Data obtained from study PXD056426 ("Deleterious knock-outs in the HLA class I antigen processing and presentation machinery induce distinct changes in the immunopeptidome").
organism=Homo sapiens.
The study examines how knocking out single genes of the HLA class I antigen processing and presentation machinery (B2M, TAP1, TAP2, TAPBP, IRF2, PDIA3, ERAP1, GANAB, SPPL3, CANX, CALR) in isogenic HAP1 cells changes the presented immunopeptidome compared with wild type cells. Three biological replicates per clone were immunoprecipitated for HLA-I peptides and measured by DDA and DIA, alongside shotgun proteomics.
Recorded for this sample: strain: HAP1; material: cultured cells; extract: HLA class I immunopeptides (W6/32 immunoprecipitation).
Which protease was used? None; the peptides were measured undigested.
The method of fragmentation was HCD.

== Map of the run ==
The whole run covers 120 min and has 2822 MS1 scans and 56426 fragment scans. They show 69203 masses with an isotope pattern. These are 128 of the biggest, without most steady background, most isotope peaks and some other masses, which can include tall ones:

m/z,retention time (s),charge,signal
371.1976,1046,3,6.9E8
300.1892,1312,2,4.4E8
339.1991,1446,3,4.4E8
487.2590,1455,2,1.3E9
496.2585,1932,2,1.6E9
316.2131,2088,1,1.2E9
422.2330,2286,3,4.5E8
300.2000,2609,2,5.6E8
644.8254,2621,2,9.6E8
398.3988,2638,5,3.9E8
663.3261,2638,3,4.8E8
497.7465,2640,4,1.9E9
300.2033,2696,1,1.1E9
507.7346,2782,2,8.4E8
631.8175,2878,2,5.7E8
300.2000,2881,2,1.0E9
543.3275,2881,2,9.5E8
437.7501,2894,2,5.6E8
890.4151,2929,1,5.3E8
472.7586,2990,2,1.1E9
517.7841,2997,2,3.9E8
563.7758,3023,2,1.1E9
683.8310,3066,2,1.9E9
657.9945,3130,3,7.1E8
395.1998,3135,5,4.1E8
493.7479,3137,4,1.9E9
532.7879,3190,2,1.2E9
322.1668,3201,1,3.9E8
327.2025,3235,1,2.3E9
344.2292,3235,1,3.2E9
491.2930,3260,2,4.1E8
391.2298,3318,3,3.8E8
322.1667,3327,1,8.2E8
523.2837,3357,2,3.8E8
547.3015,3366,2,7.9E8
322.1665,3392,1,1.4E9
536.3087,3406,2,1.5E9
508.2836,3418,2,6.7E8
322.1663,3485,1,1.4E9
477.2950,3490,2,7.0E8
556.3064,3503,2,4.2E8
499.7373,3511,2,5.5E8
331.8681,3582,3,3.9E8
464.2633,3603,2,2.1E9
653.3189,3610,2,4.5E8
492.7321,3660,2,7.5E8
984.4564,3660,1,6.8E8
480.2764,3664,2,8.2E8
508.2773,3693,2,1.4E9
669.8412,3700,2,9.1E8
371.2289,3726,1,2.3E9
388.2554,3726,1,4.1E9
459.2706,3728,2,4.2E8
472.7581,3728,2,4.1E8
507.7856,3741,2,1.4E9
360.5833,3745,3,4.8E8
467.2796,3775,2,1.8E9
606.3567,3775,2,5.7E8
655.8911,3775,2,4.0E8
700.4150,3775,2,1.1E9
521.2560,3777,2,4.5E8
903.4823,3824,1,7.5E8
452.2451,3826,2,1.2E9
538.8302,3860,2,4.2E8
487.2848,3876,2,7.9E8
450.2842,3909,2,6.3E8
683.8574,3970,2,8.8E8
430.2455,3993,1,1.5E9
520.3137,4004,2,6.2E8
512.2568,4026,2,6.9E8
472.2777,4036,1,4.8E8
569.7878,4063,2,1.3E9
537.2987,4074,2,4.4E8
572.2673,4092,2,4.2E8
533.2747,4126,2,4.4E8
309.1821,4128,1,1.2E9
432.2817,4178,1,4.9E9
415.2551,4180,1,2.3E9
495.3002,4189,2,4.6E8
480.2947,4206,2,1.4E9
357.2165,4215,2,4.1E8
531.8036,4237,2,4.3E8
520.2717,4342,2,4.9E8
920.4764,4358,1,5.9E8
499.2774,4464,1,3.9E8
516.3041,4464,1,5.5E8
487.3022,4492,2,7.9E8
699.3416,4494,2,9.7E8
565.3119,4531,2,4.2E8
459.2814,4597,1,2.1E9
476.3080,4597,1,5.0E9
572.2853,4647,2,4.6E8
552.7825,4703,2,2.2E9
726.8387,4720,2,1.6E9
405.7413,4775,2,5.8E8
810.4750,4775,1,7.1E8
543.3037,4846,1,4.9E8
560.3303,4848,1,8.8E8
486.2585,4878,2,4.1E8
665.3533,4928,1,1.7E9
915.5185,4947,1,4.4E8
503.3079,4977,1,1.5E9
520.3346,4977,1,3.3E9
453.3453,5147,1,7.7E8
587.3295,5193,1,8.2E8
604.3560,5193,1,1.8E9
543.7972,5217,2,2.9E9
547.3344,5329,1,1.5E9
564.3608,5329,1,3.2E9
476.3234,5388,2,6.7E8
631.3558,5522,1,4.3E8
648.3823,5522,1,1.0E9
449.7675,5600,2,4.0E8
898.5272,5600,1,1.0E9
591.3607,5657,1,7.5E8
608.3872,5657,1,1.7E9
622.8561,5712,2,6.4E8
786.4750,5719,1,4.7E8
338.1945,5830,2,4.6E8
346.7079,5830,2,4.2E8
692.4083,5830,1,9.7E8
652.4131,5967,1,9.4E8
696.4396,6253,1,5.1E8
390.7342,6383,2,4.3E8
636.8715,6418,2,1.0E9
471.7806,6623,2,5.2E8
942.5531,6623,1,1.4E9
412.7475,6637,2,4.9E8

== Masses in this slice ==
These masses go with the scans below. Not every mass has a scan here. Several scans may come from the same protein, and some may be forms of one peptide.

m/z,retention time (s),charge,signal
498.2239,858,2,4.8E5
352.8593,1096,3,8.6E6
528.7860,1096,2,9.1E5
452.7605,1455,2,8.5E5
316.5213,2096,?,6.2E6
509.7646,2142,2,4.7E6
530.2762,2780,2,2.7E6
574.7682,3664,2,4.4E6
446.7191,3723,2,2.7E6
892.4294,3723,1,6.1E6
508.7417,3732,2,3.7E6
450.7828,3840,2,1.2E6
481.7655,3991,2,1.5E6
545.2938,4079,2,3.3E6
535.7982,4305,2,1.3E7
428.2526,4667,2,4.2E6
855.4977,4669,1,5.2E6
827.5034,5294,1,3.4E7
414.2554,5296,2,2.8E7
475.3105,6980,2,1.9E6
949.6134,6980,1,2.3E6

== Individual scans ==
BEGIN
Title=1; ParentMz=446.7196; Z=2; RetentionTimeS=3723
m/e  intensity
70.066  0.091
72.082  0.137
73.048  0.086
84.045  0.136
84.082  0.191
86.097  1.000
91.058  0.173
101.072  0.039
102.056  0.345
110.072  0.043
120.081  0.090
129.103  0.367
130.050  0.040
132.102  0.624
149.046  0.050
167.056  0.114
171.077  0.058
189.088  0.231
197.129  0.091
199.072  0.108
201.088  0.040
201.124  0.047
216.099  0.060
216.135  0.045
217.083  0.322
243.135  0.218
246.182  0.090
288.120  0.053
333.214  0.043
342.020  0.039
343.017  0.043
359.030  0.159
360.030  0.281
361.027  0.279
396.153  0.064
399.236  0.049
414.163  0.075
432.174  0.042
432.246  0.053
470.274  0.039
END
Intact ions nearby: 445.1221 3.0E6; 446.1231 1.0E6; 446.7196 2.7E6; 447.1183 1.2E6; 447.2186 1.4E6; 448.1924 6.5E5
Hits: {"SEAGSISEL": "fairly high"}
Annotated peaks:
132.102 → y(1)
217.083 → b(2)
288.120 → b(3)
432.174 → b(5)
243.135 → y(2)-H2O
199.072 → b(2)-H2O
414.163 → b(5)-H2O
189.088 → a(2)
201.088 → internal-EA
201.124 → internal-SI
216.099 → internal-AGS
84.045 → imm(E-H2O)
86.097 → imm(L/I)
102.056 → imm(E)

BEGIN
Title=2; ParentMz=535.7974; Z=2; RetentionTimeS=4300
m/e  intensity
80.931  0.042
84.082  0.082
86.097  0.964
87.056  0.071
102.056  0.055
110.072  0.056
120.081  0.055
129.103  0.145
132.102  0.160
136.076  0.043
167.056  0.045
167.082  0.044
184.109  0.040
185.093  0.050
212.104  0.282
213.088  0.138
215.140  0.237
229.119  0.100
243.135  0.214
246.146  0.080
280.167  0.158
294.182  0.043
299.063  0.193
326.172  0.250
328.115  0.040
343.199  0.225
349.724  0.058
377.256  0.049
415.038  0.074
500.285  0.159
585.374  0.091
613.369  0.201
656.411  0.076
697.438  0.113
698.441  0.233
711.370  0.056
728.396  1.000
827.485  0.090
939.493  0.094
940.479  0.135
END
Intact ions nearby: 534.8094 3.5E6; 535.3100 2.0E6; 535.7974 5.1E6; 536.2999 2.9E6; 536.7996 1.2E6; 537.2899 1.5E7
Hits: {"RETILDPNL": "high"}
Annotated peaks:
132.102 → y(1)
246.146 → y(2)
343.199 → y(3)
500.285 → b(4)
613.369 → b(5)
728.396 → b(6)
939.493 → b(8)
229.119 → y(2)-NH3
326.172 → y(3)-NH3
711.370 → b(6)-NH3
585.374 → a(5)
184.109 → internal-PN-CO
185.093 → internal-DP-CO
212.104 → internal-PN
213.088 → internal-DP
215.140 → internal-TI
86.097 → imm(L/I)
87.056 → imm(N)
102.056 → imm(E)

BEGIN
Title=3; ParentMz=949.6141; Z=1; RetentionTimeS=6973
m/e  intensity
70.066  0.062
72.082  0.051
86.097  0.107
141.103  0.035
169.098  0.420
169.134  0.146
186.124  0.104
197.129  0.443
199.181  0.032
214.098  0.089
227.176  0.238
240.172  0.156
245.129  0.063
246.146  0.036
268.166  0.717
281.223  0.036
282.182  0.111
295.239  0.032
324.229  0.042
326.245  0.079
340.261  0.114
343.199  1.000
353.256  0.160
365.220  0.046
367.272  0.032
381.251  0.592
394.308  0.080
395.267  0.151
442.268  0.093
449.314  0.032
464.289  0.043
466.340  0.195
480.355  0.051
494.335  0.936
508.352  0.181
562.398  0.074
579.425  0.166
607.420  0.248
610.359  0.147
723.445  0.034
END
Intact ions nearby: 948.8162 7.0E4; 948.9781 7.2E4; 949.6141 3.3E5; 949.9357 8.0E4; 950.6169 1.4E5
Hits: {"LLLPAVPVGA": "high"}
Annotated peaks:
246.146 → y(3)
343.199 → y(4)
442.268 → y(5)
610.359 → y(7)
723.445 → y(8)
227.176 → b(2)
340.261 → b(3)
508.352 → b(5)
607.420 → b(6)
199.181 → a(2)
480.355 → a(5)
579.425 → a(6)
268.166 → internal-PAV
282.182 → internal-LPA
324.229 → internal-LLP
365.220 → internal-PAVP
381.251 → internal-LPAV
395.267 → internal-LLPA
464.289 → internal-PAVPV
70.066 → imm(P)
72.082 → imm(V)
86.097 → imm(L/I)

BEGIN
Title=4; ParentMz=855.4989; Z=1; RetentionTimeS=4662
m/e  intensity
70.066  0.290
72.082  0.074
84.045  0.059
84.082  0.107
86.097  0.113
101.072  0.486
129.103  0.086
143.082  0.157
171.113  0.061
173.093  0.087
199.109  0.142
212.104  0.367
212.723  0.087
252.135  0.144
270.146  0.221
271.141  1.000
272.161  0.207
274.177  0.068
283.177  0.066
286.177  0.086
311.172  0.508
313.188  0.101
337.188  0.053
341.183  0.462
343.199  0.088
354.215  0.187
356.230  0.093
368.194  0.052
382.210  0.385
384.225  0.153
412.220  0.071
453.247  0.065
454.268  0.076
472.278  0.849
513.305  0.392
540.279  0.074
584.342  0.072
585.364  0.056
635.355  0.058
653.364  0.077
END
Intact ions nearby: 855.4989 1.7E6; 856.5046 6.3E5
Hits: {"AAQIPTAAL": "high"}
Annotated peaks:
274.177 → y(3)
472.278 → y(5)
585.364 → y(6)
143.082 → b(2)
271.141 → b(3)
384.225 → b(4)
653.364 → b(7)
454.268 → y(5)-H2O
635.355 → b(7)-H2O
356.230 → a(4)
252.135 → internal-PTA-H2O
270.146 → internal-PTA
313.188 → internal-AQI
341.183 → internal-PTAA
70.066 → imm(P)
84.045 → imm(Q-NH3)
86.097 → imm(L/I)
101.072 → imm(Q)

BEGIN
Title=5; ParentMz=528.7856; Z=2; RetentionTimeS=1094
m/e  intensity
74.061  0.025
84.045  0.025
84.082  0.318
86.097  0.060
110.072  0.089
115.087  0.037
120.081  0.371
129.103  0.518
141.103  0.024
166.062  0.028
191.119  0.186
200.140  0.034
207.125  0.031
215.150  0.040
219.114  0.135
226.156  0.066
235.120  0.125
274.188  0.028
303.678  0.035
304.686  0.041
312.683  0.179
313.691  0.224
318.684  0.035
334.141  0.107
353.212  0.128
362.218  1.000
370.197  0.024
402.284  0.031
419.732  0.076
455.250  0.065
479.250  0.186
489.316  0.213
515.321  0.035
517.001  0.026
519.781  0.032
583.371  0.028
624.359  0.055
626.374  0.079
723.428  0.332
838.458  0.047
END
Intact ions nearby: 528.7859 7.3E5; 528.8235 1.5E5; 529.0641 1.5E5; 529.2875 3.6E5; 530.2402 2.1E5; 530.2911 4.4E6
Hits: {"FADPHSKRV": "high"}
Annotated peaks:
274.188 → y(2)
402.284 → y(3)
489.316 → y(4)
626.374 → y(5)
313.691 → y(5)++
723.428 → y(6)
362.218 → y(6)++
838.458 → y(7)
419.732 → y(7)++
455.250 → y(8)++
219.114 → b(2)
334.141 → b(3)
304.686 → y(5)-H2O++
353.212 → y(6)-H2O++
191.119 → a(2)
519.781 → precursor-H2O++
207.125 → internal-PH-CO
235.120 → internal-PH
84.082 → imm(K-NH3)
110.072 → imm(H)
120.081 → imm(F)

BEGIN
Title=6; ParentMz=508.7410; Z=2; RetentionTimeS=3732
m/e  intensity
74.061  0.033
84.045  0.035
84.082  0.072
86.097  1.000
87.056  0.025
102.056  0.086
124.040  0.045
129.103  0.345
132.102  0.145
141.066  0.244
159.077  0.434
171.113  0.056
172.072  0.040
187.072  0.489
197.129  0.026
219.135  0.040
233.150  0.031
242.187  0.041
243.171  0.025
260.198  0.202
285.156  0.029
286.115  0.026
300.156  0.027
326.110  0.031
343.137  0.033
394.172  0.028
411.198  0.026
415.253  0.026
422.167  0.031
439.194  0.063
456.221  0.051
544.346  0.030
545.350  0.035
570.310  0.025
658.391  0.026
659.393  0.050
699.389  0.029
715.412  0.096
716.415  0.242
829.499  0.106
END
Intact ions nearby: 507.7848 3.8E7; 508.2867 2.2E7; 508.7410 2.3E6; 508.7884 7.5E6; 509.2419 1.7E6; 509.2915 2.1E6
Hits: {"EEHFSPASL": "medium"}
Annotated peaks:
132.102 → y(1)
219.135 → y(2)
102.056 → a(1)
84.045 → imm(E-H2O)
86.097 → imm(L/I)
Apparently also in the isolation window: GELGNGNIKL, 2+, precursor 507.78. Ions: b(2) 187.072, y(2) 260.198, b(3) 300.156, y(5) 544.346, y(6) 658.391, y(7) 715.412

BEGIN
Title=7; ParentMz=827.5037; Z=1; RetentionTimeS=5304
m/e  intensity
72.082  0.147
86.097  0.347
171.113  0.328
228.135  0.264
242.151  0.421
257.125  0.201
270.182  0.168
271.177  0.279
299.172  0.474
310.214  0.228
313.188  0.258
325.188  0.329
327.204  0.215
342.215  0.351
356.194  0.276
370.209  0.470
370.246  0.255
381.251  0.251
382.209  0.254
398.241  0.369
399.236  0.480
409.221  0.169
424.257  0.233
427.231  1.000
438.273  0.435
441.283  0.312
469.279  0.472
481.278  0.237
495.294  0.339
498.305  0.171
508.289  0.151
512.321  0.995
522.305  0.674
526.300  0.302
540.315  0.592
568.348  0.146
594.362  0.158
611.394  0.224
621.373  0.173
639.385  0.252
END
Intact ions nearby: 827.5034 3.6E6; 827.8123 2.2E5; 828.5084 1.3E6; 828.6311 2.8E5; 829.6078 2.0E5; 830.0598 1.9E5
Hits: {"GLAAGGIVAV": "high"}
Annotated peaks:
171.113 → b(2)
242.151 → b(3)
313.188 → b(4)
370.209 → b(5)
427.231 → b(6)
540.315 → b(7)
639.385 → b(8)
270.182 → y(3)-H2O
409.221 → b(6)-H2O
522.305 → b(7)-H2O
621.373 → b(8)-H2O
342.215 → a(5)
399.236 → a(6)
512.321 → a(7)
611.394 → a(8)
228.135 → internal-GGI
257.125 → internal-AAGG
299.172 → internal-AGGI
327.204 → internal-GGIV
72.082 → imm(V)
86.097 → imm(L/I)

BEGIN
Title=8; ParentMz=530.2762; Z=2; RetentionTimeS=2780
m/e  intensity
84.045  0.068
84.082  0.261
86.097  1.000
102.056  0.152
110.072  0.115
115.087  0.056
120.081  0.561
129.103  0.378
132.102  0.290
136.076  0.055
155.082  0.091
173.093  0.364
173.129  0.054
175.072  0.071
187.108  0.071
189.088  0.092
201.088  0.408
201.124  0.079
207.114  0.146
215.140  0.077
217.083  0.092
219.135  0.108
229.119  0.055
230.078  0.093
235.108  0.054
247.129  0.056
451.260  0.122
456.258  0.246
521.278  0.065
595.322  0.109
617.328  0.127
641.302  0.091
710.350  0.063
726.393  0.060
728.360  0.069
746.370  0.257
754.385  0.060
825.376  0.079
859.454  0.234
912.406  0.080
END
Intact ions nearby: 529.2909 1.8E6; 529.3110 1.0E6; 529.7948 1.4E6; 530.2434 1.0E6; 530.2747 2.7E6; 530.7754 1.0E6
Hits: {"AEIEEREAL": "fairly high"}
Annotated peaks:
132.102 → y(1)
617.328 → y(5)
746.370 → y(6)
859.454 → y(7)
201.088 → b(2)
728.360 → b(6)
710.350 → b(6)-H2O
173.093 → a(2)
84.045 → imm(E-H2O)
86.097 → imm(L/I)
102.056 → imm(E)

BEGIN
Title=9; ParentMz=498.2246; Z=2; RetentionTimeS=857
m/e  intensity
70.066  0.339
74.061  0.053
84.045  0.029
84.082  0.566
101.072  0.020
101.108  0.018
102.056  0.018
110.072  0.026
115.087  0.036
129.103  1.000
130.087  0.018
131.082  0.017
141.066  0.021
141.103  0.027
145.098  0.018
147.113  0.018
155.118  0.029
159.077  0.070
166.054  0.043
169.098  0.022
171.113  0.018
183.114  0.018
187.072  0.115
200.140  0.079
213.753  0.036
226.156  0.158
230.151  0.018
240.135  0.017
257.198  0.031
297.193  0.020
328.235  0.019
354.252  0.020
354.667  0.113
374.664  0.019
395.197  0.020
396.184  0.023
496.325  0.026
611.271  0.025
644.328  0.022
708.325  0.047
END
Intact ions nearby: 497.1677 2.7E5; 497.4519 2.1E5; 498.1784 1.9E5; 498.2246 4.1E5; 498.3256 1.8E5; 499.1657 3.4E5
Hits: {"GETPSETKM[Oxidation]": "high"}
Annotated peaks:
166.054 → y(1)
395.197 → y(3)
611.271 → y(5)
708.325 → y(6)
354.667 → y(6)++
187.072 → b(2)
230.151 → y(2)-CH4SO
644.328 → y(6)-CH4SO
396.184 → y(7)-H2O++
159.077 → a(2)
70.066 → imm(P)
74.061 → imm(T)
84.045 → imm(E-H2O)
84.082 → imm(K-NH3)
101.108 → imm(K)
102.056 → imm(E)

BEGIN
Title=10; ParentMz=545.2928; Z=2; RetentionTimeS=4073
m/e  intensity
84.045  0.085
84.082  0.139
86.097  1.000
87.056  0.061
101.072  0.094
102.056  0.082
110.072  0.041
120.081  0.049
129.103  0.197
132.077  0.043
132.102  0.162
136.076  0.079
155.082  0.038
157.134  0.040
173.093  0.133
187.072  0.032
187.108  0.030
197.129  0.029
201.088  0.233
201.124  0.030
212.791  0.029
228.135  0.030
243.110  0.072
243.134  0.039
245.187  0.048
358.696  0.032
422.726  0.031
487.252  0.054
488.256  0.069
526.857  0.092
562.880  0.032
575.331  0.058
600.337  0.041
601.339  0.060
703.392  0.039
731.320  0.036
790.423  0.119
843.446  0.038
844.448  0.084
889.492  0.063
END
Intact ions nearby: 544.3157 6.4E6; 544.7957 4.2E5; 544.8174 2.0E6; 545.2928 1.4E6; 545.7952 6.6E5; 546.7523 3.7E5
Hits: {"AEVSQWTRL": "high"}
Annotated peaks:
132.102 → y(1)
575.331 → y(4)
703.392 → y(5)
790.423 → y(6)
889.492 → y(7)
201.088 → b(2)
173.093 → a(2)
187.108 → internal-VS
84.045 → imm(E-H2O)
86.097 → imm(L/I)
101.072 → imm(Q)
102.056 → imm(E)

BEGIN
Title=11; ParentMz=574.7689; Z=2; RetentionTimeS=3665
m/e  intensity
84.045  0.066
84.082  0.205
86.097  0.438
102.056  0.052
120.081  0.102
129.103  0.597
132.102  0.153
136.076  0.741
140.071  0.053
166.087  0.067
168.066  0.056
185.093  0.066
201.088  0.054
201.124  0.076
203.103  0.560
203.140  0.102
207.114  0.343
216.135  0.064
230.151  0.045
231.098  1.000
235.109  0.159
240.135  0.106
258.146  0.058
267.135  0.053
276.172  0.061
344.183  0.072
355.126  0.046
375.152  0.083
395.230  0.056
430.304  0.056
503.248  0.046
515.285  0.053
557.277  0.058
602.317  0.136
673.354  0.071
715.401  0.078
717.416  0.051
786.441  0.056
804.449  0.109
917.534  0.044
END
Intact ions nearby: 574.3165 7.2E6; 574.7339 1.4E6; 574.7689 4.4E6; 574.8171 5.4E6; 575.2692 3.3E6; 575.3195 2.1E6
Hits: {"YAEENFKTF": "fairly high"}
Annotated peaks:
166.087 → y(1)
267.135 → y(2)
395.230 → y(3)
235.109 → b(2)
207.114 → a(2)
84.045 → imm(E-H2O)
84.082 → imm(K-NH3)
102.056 → imm(E)
120.081 → imm(F)
136.076 → imm(Y)
Apparently also in the isolation window: TEISSAEKVAL, 2+, precursor 574.32. Ions: y(1) 132.102, y(2) 203.140, b(2) 231.098, b(3) 344.183, y(4) 430.304, y(7) 717.416, y(8) 804.449, y(9) 917.534

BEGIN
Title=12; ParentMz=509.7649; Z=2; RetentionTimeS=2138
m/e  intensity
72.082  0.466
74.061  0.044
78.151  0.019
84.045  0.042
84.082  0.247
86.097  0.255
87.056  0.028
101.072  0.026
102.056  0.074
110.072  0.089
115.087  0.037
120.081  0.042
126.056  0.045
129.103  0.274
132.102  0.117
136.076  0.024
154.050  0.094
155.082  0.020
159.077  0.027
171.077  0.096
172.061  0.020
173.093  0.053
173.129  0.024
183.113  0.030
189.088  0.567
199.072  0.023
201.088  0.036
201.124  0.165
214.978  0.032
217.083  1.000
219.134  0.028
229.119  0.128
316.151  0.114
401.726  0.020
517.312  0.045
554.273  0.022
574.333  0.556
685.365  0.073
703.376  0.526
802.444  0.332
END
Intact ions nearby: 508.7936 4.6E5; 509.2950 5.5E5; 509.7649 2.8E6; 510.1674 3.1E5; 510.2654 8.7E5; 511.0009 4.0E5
Hits: {"SEVEGGRTAL": "high"}
Annotated peaks:
132.102 → y(1)
517.312 → y(5)
574.333 → y(6)
703.376 → y(7)
802.444 → y(8)
401.726 → y(8)++
217.083 → b(2)
316.151 → b(3)
685.365 → y(7)-H2O
199.072 → b(2)-H2O
189.088 → a(2)
155.082 → internal-TA-H2O
173.093 → internal-TA
201.124 → internal-EV-CO
229.119 → internal-EV
72.082 → imm(V)
74.061 → imm(T)
84.045 → imm(E-H2O)
86.097 → imm(L/I)
102.056 → imm(E)

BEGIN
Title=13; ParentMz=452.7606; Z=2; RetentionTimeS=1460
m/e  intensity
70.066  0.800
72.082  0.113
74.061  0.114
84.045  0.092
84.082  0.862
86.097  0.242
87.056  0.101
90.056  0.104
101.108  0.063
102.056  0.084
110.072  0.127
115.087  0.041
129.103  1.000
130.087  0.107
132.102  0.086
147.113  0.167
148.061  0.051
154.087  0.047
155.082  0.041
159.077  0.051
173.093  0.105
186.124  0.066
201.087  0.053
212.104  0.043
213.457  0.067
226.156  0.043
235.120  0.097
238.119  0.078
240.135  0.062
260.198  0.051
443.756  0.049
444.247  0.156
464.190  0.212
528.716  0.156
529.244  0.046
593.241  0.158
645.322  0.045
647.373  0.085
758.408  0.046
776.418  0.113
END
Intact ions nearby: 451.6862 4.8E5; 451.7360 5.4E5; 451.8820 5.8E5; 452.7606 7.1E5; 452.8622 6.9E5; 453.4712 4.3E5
Hits: {"KEDSGKIK": "low", "KENTATLK": "low"}
More than one sequence is compatible with the scan.
Annotated peaks for the leading candidate:
147.113 → y(1)
260.198 → y(2)
647.373 → y(6)
776.418 → y(7)
645.322 → b(6)
758.408 → b(7)
129.103 → y(1)-H2O
130.087 → y(1)-NH3
240.135 → b(2)-H2O
101.108 → a(1)
443.756 → precursor-H2O++
444.247 → precursor-NH3++
84.045 → imm(E-H2O)
84.082 → imm(K-NH3)
86.097 → imm(L/I)
102.056 → imm(E)

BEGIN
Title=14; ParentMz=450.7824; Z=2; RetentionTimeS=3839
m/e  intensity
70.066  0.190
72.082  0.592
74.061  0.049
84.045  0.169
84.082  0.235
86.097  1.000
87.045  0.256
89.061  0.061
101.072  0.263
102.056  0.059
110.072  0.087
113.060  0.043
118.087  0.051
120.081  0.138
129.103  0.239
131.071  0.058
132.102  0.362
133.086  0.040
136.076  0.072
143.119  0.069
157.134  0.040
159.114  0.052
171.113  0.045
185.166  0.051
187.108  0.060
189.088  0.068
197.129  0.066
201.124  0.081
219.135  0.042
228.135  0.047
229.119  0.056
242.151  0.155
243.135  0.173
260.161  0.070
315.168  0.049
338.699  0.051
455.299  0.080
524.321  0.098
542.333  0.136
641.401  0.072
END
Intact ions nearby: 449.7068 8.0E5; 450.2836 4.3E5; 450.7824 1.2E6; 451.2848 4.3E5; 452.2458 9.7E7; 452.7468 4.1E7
Hits: {"KVAGVSVQL": "high"}
Annotated peaks:
132.102 → y(1)
260.161 → y(2)
455.299 → b(5)
542.333 → b(6)
641.401 → b(7)
242.151 → y(2)-H2O
243.135 → y(2)-NH3
524.321 → b(6)-H2O
143.119 → internal-VA-CO
159.114 → internal-VS-CO
171.113 → internal-VA
187.108 → internal-VS
228.135 → internal-VQ
315.168 → internal-SVQ
72.082 → imm(V)
84.045 → imm(Q-NH3)
84.082 → imm(K-NH3)
86.097 → imm(L/I)
101.072 → imm(Q)

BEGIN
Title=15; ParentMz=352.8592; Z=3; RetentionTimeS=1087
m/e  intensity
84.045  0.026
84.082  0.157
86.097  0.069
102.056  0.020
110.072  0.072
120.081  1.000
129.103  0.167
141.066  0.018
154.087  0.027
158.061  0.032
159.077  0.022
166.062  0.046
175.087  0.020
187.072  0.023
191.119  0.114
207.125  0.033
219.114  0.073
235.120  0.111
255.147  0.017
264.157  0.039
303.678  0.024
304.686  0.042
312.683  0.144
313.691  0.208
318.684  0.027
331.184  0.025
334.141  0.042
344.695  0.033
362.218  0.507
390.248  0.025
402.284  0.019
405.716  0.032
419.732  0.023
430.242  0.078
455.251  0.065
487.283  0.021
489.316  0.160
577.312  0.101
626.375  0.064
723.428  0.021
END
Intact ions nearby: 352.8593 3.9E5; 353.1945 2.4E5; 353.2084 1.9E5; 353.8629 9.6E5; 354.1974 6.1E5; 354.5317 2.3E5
The same neutral mass as scan 5, in a different charge state and at about the same time. The peaks in common include that scan's y(3), y(4), y(5), y(5)++, y(6), y(6)++, y(7)++ and y(8)++.
Hits: {"FADPHSKRV": "high"}
Annotated peaks:
402.284 → y(3)
489.316 → y(4)
626.375 → y(5)
313.691 → y(5)++
723.428 → y(6)
362.218 → y(6)++
419.732 → y(7)++
455.251 → y(8)++
219.114 → b(2)
334.141 → b(3)
304.686 → y(5)-H2O++
191.119 → a(2)
159.077 → internal-AD-CO
187.072 → internal-AD
207.125 → internal-PH-CO
235.120 → internal-PH
84.082 → imm(K-NH3)
110.072 → imm(H)
120.081 → imm(F)

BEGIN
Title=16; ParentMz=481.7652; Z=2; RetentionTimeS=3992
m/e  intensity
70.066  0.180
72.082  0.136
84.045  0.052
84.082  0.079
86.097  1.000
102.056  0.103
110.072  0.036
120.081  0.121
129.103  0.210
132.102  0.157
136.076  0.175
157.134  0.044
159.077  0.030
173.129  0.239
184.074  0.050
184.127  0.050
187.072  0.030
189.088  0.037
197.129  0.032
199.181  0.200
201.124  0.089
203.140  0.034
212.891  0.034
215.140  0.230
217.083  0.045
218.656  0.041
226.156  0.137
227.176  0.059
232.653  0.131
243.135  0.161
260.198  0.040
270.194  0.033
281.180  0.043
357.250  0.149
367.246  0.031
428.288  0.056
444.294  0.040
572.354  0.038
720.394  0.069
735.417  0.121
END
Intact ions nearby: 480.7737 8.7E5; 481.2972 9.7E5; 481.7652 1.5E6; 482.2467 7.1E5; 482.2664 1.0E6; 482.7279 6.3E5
Hits: {"LEYEAPKL": "high"}
Annotated peaks:
132.102 → y(1)
260.198 → y(2)
357.250 → y(3)
428.288 → y(4)
720.394 → y(6)
243.135 → b(2)
215.140 → a(2)
226.156 → internal-PK
70.066 → imm(P)
84.045 → imm(E-H2O)
84.082 → imm(K-NH3)
86.097 → imm(L/I)
102.056 → imm(E)
136.076 → imm(Y)

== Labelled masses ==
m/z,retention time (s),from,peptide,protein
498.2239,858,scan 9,GETPSETKM[Oxidation],CNOT11
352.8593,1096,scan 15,FADPHSKRV,CLASP1
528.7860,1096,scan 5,FADPHSKRV,CLASP1
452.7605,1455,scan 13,KEDSGKIK (uncertain),"AEBP2, if the peptide is right"
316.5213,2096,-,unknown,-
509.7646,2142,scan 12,SEVEGGRTAL,CLASP1
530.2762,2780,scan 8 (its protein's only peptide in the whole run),AEIEEREAL,GABPB1 (rests on one peptide)
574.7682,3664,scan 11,YAEENFKTF,TBX1
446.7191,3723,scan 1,SEAGSISEL,NAV1
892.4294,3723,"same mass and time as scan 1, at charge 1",SEAGSISEL,NAV1
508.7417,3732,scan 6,EEHFSPASL (uncertain),"DICER1, if the peptide is right"
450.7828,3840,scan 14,KVAGVSVQL,TBX1
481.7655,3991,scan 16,LEYEAPKL,DNMT3B
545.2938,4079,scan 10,AEVSQWTRL,GSTCD
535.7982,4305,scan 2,RETILDPNL,NAV1
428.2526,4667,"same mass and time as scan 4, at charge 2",AAQIPTAAL,MRTFB
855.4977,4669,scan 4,AAQIPTAAL,MRTFB
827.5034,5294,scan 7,GLAAGGIVAV,MRTFB
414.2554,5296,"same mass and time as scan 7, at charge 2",GLAAGGIVAV,MRTFB
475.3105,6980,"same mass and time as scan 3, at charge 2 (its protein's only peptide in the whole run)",LLLPAVPVGA,MEGF6 (rests on one peptide)
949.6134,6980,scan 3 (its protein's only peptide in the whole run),LLLPAVPVGA,MEGF6 (rests on one peptide)

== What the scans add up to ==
- Scans 1 and 2: 2 peptides of Neuron navigator 1 (NAV1, Q8NEY1). These scans cover residues 1631-1639 and 1865-1873 of its 1877 residues.
- Scans 4 and 7: 2 peptides of Myocardin-related transcription factor B (MRTFB, Q9ULH7). These scans cover residues 429-438 and 754-762 of its 1088 residues.
- Scans 5, 12 and 15: 2 peptides of CLIP-associating protein 1 (CLASP1, Q7Z460). These scans cover residues 905-913 and 1232-1241 of its 1538 residues.
- Scans 11 and 14: 2 peptides of T-box transcription factor TBX1 (TBX1, O43435). These scans cover residues 106-114 and 255-263 of its 398 residues.